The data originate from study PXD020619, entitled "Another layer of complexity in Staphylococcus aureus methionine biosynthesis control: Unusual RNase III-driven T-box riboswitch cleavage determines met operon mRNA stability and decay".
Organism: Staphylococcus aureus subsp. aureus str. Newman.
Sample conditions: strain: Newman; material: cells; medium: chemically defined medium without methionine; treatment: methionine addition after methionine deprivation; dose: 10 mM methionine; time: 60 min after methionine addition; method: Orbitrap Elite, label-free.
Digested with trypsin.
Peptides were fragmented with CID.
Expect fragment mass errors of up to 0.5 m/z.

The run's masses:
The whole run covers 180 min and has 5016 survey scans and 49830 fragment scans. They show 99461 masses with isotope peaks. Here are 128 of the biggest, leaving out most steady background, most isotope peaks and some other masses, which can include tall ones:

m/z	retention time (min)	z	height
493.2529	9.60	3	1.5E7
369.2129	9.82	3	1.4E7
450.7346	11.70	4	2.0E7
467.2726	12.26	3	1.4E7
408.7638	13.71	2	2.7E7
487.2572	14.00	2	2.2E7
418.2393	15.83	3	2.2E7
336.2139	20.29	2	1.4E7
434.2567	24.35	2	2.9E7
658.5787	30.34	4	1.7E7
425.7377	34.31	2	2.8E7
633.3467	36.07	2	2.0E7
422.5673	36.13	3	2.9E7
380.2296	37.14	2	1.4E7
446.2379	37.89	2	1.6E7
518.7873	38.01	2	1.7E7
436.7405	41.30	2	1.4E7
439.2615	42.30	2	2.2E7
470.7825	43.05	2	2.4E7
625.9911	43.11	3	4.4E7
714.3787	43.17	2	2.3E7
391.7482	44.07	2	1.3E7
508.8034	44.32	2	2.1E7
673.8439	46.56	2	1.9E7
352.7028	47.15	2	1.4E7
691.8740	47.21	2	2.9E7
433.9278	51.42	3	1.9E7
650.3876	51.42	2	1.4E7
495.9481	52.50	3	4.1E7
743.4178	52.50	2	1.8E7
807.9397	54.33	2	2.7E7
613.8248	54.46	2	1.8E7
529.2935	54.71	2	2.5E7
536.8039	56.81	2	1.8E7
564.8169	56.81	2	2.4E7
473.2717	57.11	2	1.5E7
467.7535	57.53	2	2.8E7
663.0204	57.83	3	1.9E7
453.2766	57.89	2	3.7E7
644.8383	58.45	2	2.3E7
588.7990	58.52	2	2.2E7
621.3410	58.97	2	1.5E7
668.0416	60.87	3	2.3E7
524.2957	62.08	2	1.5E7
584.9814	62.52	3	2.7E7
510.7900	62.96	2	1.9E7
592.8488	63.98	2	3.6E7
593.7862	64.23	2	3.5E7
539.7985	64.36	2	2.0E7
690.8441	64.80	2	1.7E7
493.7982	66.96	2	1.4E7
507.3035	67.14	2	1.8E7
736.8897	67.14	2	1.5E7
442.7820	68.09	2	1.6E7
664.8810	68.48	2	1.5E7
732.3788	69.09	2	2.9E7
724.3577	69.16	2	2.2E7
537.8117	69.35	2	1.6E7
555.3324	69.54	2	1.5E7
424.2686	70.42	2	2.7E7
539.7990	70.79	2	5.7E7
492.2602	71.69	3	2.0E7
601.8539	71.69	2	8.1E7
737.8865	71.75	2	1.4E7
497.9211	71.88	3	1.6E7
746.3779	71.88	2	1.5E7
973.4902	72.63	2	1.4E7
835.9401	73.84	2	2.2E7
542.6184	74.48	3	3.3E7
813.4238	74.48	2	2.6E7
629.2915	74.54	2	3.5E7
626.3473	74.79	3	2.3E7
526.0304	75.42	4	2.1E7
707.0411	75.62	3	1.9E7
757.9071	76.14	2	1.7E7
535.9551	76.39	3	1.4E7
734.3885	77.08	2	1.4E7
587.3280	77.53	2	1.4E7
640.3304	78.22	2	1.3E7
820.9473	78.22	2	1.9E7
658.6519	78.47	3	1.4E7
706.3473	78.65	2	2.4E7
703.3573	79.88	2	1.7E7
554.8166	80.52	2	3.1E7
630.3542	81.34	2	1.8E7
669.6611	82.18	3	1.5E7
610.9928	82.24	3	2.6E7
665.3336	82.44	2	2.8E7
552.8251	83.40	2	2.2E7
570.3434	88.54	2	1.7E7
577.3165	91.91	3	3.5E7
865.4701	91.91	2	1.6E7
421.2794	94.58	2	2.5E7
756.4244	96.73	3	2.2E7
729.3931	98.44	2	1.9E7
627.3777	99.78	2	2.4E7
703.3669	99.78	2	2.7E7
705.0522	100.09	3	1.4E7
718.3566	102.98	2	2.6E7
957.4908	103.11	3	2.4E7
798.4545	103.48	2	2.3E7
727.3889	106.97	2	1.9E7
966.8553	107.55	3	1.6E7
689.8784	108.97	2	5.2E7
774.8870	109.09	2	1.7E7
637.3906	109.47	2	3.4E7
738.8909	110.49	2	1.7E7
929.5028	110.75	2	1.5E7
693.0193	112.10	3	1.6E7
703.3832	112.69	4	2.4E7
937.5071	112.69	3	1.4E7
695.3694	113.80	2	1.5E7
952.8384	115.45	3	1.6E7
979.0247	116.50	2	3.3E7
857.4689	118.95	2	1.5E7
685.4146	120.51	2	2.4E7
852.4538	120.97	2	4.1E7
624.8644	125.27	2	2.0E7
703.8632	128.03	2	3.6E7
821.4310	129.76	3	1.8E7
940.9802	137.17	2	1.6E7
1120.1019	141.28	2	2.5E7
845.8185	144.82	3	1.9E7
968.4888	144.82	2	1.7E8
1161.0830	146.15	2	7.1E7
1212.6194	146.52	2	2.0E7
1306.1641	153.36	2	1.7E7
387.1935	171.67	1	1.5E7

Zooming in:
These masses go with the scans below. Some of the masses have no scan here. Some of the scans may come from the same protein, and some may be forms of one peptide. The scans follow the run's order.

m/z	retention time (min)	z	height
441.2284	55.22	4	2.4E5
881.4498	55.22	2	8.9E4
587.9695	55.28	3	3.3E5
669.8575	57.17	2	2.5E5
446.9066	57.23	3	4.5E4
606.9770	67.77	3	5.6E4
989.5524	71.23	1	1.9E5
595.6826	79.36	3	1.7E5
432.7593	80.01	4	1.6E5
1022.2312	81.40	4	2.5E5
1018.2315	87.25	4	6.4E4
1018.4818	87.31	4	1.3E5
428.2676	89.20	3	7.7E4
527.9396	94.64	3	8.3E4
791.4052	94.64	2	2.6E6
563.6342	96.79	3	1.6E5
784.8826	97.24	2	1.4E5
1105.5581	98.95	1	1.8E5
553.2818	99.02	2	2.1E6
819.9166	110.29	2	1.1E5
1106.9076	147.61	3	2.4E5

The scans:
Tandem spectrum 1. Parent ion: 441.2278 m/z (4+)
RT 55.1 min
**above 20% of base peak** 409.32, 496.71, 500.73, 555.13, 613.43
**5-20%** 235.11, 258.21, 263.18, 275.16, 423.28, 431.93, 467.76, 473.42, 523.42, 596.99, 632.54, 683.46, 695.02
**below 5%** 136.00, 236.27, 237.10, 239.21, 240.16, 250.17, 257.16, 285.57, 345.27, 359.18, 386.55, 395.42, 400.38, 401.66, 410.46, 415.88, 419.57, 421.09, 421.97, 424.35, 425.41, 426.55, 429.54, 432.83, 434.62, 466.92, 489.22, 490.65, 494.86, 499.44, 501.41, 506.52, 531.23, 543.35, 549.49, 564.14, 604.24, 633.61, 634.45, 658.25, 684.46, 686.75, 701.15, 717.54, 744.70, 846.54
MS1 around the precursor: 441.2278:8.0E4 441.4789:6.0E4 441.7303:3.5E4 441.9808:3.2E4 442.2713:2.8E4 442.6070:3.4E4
Interpreted peaks:
555.13: y14^3+
500.73: y13^3+
496.71: b13^3+
409.32: y7^2+
235.11: a2
275.16: y2
632.54: y11^2+
258.21: y2-NH3
467.76: y12^3+
473.42: b8^2+
523.42: y9^2+
263.18: b2
596.99: y10^2+
257.16: y2-H2O
466.92: y8^2+
701.15: y12^2+
136.00: immonium Y
489.22: y4
717.54: b6
Leading candidate: VYVHAFLDGRDVDQK [0.99]

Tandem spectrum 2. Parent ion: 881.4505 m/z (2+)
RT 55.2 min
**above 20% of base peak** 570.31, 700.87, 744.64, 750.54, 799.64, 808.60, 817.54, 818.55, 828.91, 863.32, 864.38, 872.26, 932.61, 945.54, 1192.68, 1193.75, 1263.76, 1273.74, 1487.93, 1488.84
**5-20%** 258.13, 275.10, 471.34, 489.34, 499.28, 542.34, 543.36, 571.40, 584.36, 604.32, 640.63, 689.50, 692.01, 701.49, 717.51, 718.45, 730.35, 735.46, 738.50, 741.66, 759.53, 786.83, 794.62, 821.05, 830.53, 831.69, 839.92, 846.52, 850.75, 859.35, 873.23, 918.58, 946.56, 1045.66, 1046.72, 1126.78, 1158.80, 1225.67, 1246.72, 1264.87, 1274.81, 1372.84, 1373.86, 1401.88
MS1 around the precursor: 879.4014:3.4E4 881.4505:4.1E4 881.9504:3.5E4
The same neutral mass as scan 1, at another charge and at about the same time. The peaks in common include scan 1's b6, y4 and y12^2+.
Interpreted peaks:
1487.93: b13
817.54: y7
872.26: p-H2O^2+
945.54: b8
808.60: b14^2+
1488.84: b13 M+1
1192.68: y10
1263.76: y11
570.31: b5
700.87: y12^2+
1273.74: b11
750.54: y13^2+
818.55: y7 M+1
744.64: b13^2+
932.61: y8
1193.75: y10 M+1
1045.66: y9
1372.84: b12
717.51: b6
1264.87: y11 M+1
499.28: b4
542.34: a5
689.50: a6
830.53: b7
1274.81: b11 M+1
489.34: y4
471.34: a4 or y4-H2O
946.56: b8 M+1
741.66: y13-H2O^2+
604.32: y5
571.40: b5 M+1
1373.86: b12 M+1
1246.72: y11-NH3
1046.72: y9 M+1
718.45: b6 M+1
1158.80: b10
Leading candidate: VYVHAFLDGRDVDQK [0.99]

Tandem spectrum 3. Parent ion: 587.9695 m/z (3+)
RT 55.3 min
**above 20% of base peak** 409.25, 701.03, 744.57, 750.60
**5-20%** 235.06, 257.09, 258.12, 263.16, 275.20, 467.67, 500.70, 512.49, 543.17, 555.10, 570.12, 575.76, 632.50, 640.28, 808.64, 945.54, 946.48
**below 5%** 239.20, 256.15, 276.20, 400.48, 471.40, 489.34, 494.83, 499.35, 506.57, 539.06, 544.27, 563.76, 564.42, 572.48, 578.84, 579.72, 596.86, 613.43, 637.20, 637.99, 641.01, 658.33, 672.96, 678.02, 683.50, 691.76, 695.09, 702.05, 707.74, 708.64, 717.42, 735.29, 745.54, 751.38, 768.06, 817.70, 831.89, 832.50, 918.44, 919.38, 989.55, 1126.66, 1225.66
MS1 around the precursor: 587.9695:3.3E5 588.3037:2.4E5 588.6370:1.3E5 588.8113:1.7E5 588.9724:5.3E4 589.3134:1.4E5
The same neutral mass as scan 2, at another charge and at about the same time. Recurring here: that scan's b4, b6, b8, b13^2+, b14^2+, y4, y12^2+ and y13^2+.
Interpreted peaks:
744.57: b13^2+
750.60: y13^2+
409.25: y7^2+
701.03: y12^2+
500.70: y13^3+
945.54: b8
258.12: y2-NH3
632.50: y11^2+
275.20: y2
555.10: y14^3+
257.09: y2-H2O
946.48: b8 M+1
235.06: a2
263.16: b2
808.64: b14^2+
499.35: b4
831.89: y14^2+
637.20: b11^2+
489.34: y4
717.42: b6
Leading candidate: VYVHAFLDGRDVDQK [0.99]

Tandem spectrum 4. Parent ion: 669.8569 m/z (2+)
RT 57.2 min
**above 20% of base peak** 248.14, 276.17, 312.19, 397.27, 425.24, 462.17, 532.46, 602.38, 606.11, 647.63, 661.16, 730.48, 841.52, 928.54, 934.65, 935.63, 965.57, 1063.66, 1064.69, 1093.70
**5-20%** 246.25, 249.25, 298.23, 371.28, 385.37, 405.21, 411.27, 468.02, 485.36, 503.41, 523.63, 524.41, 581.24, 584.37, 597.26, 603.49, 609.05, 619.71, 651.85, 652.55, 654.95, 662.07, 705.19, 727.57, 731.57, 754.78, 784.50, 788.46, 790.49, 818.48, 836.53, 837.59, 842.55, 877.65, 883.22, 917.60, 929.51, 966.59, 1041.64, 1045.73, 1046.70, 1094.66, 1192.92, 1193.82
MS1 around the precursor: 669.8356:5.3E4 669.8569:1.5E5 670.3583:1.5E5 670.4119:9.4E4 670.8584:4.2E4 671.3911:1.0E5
Interpreted peaks:
934.65: y8
661.16: p-H2O^2+
1063.66: y9
606.11: y10^2+
248.14: a2
1064.69: y9 M+1
935.63: y8 M+1
602.38: y5
532.46: y9^2+
730.48: y6
1093.70: b9
965.57: b8
462.17: b4
276.17: b2
503.41: y4
877.65: y7
405.21: b3
836.53: b7
603.49: y5 M+1
917.60: y8-NH3
818.48: b7-H2O
731.57: y6 M+1
468.02: y8^2+
1094.66: b9 M+1
966.59: b8 M+1
485.36: y4-H2O
837.59: b7 M+1
246.25: y2
Leading candidate: [+57.0215]-AFEGFKVEQVK [0.85]

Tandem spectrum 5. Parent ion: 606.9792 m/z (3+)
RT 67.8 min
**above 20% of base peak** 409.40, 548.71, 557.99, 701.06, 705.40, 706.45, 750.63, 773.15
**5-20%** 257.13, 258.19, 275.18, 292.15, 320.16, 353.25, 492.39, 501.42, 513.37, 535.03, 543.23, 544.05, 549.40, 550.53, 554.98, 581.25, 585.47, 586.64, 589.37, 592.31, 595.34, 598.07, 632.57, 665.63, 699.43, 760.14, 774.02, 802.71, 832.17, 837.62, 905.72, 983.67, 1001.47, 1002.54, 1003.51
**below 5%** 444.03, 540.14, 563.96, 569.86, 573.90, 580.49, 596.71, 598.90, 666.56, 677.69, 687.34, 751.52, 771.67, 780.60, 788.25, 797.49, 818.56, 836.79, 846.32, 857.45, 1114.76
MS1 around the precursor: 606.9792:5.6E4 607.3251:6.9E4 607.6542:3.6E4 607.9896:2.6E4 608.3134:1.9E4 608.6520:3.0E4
Against scan 3, this peptide measures about 57.03 Da heavier. The peaks in common include that scan's y2, y7^2+, y12^2+, y13^2+ and y14^2+. Moved by the same mass, divided by the ion's charge: scan 3's b2 to 320.16, b8 to 1002.54, b13^2+ to 773.15, b14^2+ to 836.79.
Interpreted peaks:
773.15: b13^2+
750.63: y13^2+
409.40: y7^2+
701.06: y12^2+
832.17: y14^2+
1002.54: b8
275.18: y2
292.15: a2
760.14: y6
258.19: y2-NH3
320.16: b2
1003.51: b8 M+1
257.13: y2-H2O
596.71: y10^2+
836.79: b14^2+
Leading candidate: [+57.0215]-VYVHAFLDGRDVDQK [0.85]

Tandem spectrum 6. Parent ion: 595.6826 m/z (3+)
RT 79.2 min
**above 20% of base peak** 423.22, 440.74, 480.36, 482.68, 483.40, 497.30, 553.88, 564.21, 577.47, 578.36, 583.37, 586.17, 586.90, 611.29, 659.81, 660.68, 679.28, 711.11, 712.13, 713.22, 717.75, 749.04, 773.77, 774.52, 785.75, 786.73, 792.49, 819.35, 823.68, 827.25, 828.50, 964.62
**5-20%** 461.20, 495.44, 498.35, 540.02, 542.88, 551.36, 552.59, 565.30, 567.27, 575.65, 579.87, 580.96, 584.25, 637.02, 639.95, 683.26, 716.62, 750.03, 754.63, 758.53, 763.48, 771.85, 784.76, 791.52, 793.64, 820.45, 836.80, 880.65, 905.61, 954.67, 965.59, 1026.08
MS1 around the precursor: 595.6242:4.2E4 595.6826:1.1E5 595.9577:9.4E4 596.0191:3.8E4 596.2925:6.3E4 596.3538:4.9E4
Interpreted peaks:
553.88: b10^2+
497.30: b9^2+
679.28: y6
564.21: y5
611.29: b11^2+
792.49: y7
440.74: b8^2+
583.37: b5
749.04: b14^2+
905.61: y8
793.64: y7 M+1
880.65: b8
565.30: y5 M+1
639.95: b12^2+
Leading candidate: [+57.0215]-AKKPTALIILDGFANR [0.35]; AKK[+57.0215]PTALIILDGFANR [0.20]; AK[+57.0215]KPTALIILDGFANR [0.05]
The peaks do not settle the modification site.

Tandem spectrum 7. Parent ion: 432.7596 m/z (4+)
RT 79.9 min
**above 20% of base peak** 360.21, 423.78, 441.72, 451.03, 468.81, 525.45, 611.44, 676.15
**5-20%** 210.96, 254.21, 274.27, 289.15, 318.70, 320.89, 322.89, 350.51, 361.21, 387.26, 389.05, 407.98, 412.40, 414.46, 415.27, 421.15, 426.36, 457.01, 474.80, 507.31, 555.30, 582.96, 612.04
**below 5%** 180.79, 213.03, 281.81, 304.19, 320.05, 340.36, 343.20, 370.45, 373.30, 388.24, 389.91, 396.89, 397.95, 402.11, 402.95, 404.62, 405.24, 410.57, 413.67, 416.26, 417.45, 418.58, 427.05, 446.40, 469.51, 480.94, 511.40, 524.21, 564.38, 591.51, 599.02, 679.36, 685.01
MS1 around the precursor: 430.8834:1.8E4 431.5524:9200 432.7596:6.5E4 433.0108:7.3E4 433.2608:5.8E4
Interpreted peaks:
360.21: y3
468.81: b9^2+
525.45: b10^2+
611.44: b12^2+
676.15: b13-H2O^2+
289.15: y2
582.96: b11^2+
412.40: b8^2+
507.31: y4
361.21: y3 M+1
564.38: y5
679.36: y6
Leading candidate: AKKPTALIILDGFANR [0.99]

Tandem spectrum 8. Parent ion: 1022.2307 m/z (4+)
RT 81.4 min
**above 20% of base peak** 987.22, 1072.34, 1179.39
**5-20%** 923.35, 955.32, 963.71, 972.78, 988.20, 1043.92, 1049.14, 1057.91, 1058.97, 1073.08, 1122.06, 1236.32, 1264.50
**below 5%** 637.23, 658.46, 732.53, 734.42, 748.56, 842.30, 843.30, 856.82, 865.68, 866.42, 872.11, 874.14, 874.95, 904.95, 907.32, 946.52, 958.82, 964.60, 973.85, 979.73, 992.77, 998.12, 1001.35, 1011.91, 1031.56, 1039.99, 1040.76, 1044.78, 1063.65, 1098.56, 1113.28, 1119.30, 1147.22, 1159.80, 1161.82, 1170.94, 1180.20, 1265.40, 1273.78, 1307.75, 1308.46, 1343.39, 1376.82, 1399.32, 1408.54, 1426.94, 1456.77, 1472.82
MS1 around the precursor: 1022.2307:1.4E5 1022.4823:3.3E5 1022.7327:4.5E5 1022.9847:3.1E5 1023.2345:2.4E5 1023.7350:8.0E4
Interpreted peaks:
987.22: y19^2+
1072.34: y21^2+
1179.39: y23^2+
1043.92: y20^2+
1057.91: b19^2+
1264.50: y25^2+
972.78: b17^2+
1307.75: y26^2+
1472.82: b12
732.53: b5
1031.56: b8
1343.39: y27^2+
Leading candidate: YYNKYPTTQIEASGLDVGLPEGQM[+15.9949]GNSEVGHM[+15.9949]NIGAGR [0.90]

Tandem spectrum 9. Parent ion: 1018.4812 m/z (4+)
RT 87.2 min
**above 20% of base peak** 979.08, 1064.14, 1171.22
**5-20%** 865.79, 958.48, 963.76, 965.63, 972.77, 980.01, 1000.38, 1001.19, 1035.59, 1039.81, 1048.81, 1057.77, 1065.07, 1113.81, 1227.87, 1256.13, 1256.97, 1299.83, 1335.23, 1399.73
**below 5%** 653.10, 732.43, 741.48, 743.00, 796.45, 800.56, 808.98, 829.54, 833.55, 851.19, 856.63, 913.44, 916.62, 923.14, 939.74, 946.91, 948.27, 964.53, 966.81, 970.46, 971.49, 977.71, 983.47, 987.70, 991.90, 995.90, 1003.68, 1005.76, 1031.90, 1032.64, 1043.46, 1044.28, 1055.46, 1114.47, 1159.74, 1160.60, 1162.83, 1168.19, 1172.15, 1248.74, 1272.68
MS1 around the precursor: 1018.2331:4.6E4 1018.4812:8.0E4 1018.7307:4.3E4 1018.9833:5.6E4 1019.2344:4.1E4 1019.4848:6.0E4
Interpreted peaks:
979.08: y19^2+
1064.14: y21^2+
1171.22: y23^2+
1113.81: y22^2+ or y33^3+
972.77: b17^2+
1057.77: b19^2+
963.76: b17-H2O^2+
1299.83: y26^2+
1001.19: b18^2+
1035.59: y20^2+
1256.13: y25^2+
1399.73: y28^2+
1335.23: y27^2+
1272.68: b10
732.43: b5
829.54: b6
Leading candidate: YYNKYPTTQIEASGLDVGLPEGQMGNSEVGHM[+15.9949]NIGAGR as its M+1 isotope [0.45]; YYNKYPTTQIEASGLDVGLPEGQM[+15.9949]GNSEVGHMNIGAGR as its M+1 isotope [0.40]
The peaks do not settle the modification site.

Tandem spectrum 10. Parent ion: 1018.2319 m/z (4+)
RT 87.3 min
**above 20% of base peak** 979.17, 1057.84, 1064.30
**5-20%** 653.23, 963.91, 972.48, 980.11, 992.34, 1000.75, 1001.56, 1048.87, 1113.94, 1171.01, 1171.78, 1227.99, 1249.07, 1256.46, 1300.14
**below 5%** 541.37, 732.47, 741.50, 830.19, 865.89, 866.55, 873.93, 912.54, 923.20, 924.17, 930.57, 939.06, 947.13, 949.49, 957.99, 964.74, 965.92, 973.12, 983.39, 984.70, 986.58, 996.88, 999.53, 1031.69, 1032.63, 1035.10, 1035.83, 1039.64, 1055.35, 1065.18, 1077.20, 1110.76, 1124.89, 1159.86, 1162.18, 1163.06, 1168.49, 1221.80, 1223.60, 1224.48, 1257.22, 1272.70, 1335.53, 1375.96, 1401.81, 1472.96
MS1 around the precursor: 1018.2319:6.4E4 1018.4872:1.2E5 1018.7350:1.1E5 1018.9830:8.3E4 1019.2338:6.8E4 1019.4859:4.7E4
Relative to scan 8, this peptide measures about 16.00 Da lighter. Shared peaks include that scan's b5, b17^2+ and b19^2+. Moved by the same mass, divided by the ion's charge: scan 8's y19^2+ to 979.17, y21^2+ to 1064.30.
Interpreted peaks:
979.17: y19^2+
1064.30: y21^2+
1057.84: b19^2+
1113.94: y22^2+ or y33^3+
1171.01: y23^2+ or b21^2+
972.48: b17^2+
1272.70: b10
732.47: b5
1401.81: b11
Leading candidate: YYNKYPTTQIEASGLDVGLPEGQM[+15.9949]GNSEVGHMNIGAGR [0.60]; YYNKYPTTQIEASGLDVGLPEGQMGNSEVGHM[+15.9949]NIGAGR [0.25]
The peaks do not settle the modification site.

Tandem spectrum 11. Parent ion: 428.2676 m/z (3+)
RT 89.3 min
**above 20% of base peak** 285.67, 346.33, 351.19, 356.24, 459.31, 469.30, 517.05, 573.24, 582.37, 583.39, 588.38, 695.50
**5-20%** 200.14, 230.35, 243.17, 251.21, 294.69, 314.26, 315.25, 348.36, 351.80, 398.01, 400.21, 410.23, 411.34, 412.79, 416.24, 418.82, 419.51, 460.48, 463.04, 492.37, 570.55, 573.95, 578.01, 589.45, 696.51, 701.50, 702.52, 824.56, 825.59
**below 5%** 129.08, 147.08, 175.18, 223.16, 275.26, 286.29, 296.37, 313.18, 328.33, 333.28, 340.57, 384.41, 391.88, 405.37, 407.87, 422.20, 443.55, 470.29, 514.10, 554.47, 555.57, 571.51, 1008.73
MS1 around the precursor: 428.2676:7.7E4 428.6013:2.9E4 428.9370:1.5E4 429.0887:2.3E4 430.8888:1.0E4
Interpreted peaks:
582.37: b5
588.38: y5
459.31: y4
517.05: y9^2+
469.30: b4 or b8^2+
695.50: b6
573.24: y10^2+
583.39: b5 M+1
346.33: y3
351.19: y6^2+
589.45: y5 M+1
701.50: y6
824.56: b7
460.48: y4 M+1
251.21: b2
696.51: b6 M+1
825.59: b7 M+1
412.79: b7^2+
702.52: y6 M+1
348.36: b6^2+
294.69: y5^2+
230.35: y4^2+
407.87: y7^2+
223.16: a2
1008.73: b9
147.08: y1
328.33: y3-H2O
275.26: y2
443.55: y8^2+
Leading candidate: HLFALLELAKK [0.99]

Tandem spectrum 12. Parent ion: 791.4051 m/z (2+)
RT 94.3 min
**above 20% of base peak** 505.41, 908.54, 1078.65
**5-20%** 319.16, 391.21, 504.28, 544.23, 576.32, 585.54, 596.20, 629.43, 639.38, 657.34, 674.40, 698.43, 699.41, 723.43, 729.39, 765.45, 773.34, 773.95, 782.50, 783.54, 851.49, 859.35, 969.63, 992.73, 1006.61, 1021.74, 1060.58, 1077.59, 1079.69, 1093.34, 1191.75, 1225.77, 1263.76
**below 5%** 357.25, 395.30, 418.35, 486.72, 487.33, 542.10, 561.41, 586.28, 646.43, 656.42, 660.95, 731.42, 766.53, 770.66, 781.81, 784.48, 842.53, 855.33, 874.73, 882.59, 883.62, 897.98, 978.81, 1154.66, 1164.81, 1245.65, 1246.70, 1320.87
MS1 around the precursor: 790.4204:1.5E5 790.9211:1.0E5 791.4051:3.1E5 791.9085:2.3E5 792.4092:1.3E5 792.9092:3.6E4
Interpreted peaks:
908.54: y9
1078.65: y11
505.41: y5
723.43: y7
576.32: y6
657.34: b6-NH3
1191.75: y12
1021.74: y10
319.16: y3
674.40: b6
1263.76: b12
851.49: y8
782.50: p-H2O^2+
1077.59: b10
596.20: y12^2+
1060.58: b10-NH3 or y11-H2O
1006.61: b9
391.21: b3
544.23: b5-NH3
504.28: b4
1079.69: y11 M+1
859.35: b8
656.42: b6-H2O
1320.87: y13
1246.70: b12-NH3
1245.65: b12-H2O
731.42: b7
646.43: a6
842.53: b8-NH3
418.35: y4
660.95: y13^2+
561.41: b5
Leading candidate: FNELGIGQFASVSGR [0.99]

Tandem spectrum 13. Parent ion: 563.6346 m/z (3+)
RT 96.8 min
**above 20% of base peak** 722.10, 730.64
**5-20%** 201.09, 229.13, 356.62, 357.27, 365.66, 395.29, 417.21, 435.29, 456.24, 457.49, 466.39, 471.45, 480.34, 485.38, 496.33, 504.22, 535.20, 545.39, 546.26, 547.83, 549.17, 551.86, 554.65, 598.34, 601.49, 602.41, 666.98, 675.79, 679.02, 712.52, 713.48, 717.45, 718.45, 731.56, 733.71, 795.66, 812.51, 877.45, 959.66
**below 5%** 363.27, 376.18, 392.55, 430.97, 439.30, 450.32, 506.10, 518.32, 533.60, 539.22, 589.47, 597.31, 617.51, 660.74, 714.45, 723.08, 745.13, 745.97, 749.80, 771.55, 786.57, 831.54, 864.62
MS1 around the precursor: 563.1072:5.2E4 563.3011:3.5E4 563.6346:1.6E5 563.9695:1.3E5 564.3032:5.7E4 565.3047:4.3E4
Interpreted peaks:
730.64: y12^2+ or y6
496.33: y4
666.98: y11^2+
812.51: b7
959.66: b8
795.66: y13^2+
365.66: y6^2+
229.13: b2
456.24: b4
201.09: a2
480.34: b8^2+
877.45: y7
357.27: b3
395.29: y3
617.51: y10^2+
Leading candidate: VEQVKDLFYATFTK [0.99]

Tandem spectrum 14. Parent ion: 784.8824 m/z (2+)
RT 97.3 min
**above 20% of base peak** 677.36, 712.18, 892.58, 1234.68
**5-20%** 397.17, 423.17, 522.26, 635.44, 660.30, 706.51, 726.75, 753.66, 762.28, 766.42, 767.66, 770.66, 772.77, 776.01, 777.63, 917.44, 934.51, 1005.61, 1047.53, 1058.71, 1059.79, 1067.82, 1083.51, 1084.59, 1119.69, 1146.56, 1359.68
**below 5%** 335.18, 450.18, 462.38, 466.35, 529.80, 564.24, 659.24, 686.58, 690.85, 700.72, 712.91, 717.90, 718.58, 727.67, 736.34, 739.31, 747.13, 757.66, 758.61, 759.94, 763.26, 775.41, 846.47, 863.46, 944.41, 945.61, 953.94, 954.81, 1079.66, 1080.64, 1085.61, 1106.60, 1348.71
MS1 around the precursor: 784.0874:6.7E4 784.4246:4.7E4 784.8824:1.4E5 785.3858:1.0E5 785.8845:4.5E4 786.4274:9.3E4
Interpreted peaks:
892.58: y8
1234.68: y11
677.36: b5
522.26: y4
423.17: y3
1047.53: b9
1005.61: y9
1119.69: y10
934.51: b8
706.51: y6
635.44: y5
1146.56: b10
660.30: b5-NH3
917.44: b8-NH3
777.63: y7
776.01: p-H2O^2+
1348.71: y12
775.41: b6-NH3
450.18: b3
335.18: b2
564.24: b4
659.24: b5-H2O
846.47: b7-NH3
863.46: b7
Leading candidate: [+57.0215]-YNDNIDAAIVFEK [0.85]

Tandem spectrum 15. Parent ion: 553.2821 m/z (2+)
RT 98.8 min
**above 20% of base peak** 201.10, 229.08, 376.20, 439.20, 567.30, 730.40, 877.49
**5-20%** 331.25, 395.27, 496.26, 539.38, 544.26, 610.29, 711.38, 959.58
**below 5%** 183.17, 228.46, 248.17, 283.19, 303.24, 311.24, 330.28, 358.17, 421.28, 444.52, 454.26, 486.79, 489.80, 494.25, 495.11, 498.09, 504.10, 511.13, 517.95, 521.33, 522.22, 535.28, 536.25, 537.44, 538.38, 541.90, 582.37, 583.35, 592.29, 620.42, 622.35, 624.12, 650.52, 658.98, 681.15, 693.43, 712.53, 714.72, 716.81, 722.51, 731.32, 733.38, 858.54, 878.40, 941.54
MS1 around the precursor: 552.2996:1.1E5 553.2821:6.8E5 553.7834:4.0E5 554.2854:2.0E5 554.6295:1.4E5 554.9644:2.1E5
Against scan 13, the neutral mass is about 583.33 Da lighter. Shared peaks include that scan's y3, y4 and y7. Moved by the same mass: scan 13's b7 to 229.08 (b2 here), b8 to 376.20 (b3 here).
Interpreted peaks:
877.49: y7
730.40: y6
567.30: y5
201.10: a2
376.20: b3
229.08: b2
439.20: y7^2+
544.26: p-H2O^2+
496.26: y4
610.29: b5
539.38: b4
395.27: y3
711.38: b6
959.58: b8
878.40: y7 M+1
358.17: b3-H2O
592.29: b5-H2O
941.54: b8-H2O
693.43: b6-H2O
731.32: y6 M+1
Leading candidate: DLFYATFTK [0.99]

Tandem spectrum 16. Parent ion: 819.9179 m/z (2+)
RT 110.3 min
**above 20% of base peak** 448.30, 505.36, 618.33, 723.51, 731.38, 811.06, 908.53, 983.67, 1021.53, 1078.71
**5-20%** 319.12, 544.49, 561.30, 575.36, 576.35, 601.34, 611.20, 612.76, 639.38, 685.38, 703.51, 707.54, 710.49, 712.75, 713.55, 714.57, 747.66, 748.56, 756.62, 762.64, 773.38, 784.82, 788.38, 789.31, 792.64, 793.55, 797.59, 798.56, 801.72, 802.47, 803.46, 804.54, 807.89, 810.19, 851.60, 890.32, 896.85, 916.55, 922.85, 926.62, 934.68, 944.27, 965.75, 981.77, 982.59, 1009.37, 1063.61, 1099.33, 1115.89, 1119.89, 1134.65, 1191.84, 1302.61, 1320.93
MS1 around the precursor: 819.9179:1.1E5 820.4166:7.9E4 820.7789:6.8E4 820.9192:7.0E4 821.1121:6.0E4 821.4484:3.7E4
Against scan 12, this peptide measures about 57.03 Da heavier. The peaks in common include that scan's y5, y6, y7, y8, y9, y10, y11 and y12. Moved by the same mass: scan 12's b3 to 448.30, b4 to 561.30, b5 to 618.33, b6 to 731.38, b7 to 788.38.
Interpreted peaks:
908.53: y9
1078.71: y11
811.06: p-H2O^2+
618.33: b5
731.38: b6
505.36: y5
1021.53: y10
448.30: b3
723.51: y7
1191.84: y12
319.12: b2 or y3
576.35: y6
1134.65: b10
601.34: b5-NH3
1063.61: b9
561.30: b4
851.60: y8
703.51: a6
916.55: b8
788.38: b7
Leading candidate: [+57.0215]-FNELGIGQFASVSGR [0.50]; FNE[+57.0215]LGIGQFASVSGR [0.20]
The peaks do not settle the modification site.

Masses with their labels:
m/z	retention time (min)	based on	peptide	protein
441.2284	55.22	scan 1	VYVHAFLDGRDVDQK	gpmI
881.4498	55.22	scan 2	VYVHAFLDGRDVDQK	gpmI
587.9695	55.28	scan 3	VYVHAFLDGRDVDQK	gpmI
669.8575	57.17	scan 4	[+57.0215]-AFEGFKVEQVK	gpmI
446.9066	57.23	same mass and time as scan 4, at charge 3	[+57.0215]-AFEGFKVEQVK	gpmI
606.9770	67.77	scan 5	[+57.0215]-VYVHAFLDGRDVDQK	gpmI
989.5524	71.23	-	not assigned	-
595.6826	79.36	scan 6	[+57.0215]-AKKPTALIILDGFANR (only a guess)	gpmI, if the peptide is right
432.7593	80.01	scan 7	AKKPTALIILDGFANR	gpmI
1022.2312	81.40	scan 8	YYNKYPTTQIEASGLDVGLPEGQM[+15.9949]GNSEVGHM[+15.9949]NIGAGR	gpmI
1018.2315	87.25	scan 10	YYNKYPTTQIEASGLDVGLPEGQM[+15.9949]GNSEVGHMNIGAGR (site uncertain)	gpmI
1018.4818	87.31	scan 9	YYNKYPTTQIEASGLDVGLPEGQMGNSEVGHM[+15.9949]NIGAGR as its M+1 isotope (site uncertain)	gpmI
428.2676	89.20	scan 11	HLFALLELAKK	gpmI
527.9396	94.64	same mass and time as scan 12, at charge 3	FNELGIGQFASVSGR	gpmI
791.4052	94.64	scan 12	FNELGIGQFASVSGR	gpmI
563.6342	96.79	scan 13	VEQVKDLFYATFTK	gpmI
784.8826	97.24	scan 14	[+57.0215]-YNDNIDAAIVFEK	gpmI
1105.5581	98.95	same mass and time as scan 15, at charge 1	DLFYATFTK	gpmI
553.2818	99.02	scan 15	DLFYATFTK	gpmI
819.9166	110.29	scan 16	[+57.0215]-FNELGIGQFASVSGR (uncertain)	gpmI, if the peptide is right
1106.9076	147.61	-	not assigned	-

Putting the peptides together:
- Scans 1, 2, 3, 4, 5, 7, 8, 9, 10, 11, 12, 13, 14 and 15: 9 peptides of 2,3-bisphosphoglycerate-independent phosphoglycerate mutase (gpmI, P64269). These scans cover residues 2-17, 36-73, 128-138, 144-158, 171-185 and 272-304 of its 505 residues. Scans 6 and 16 may belong here too.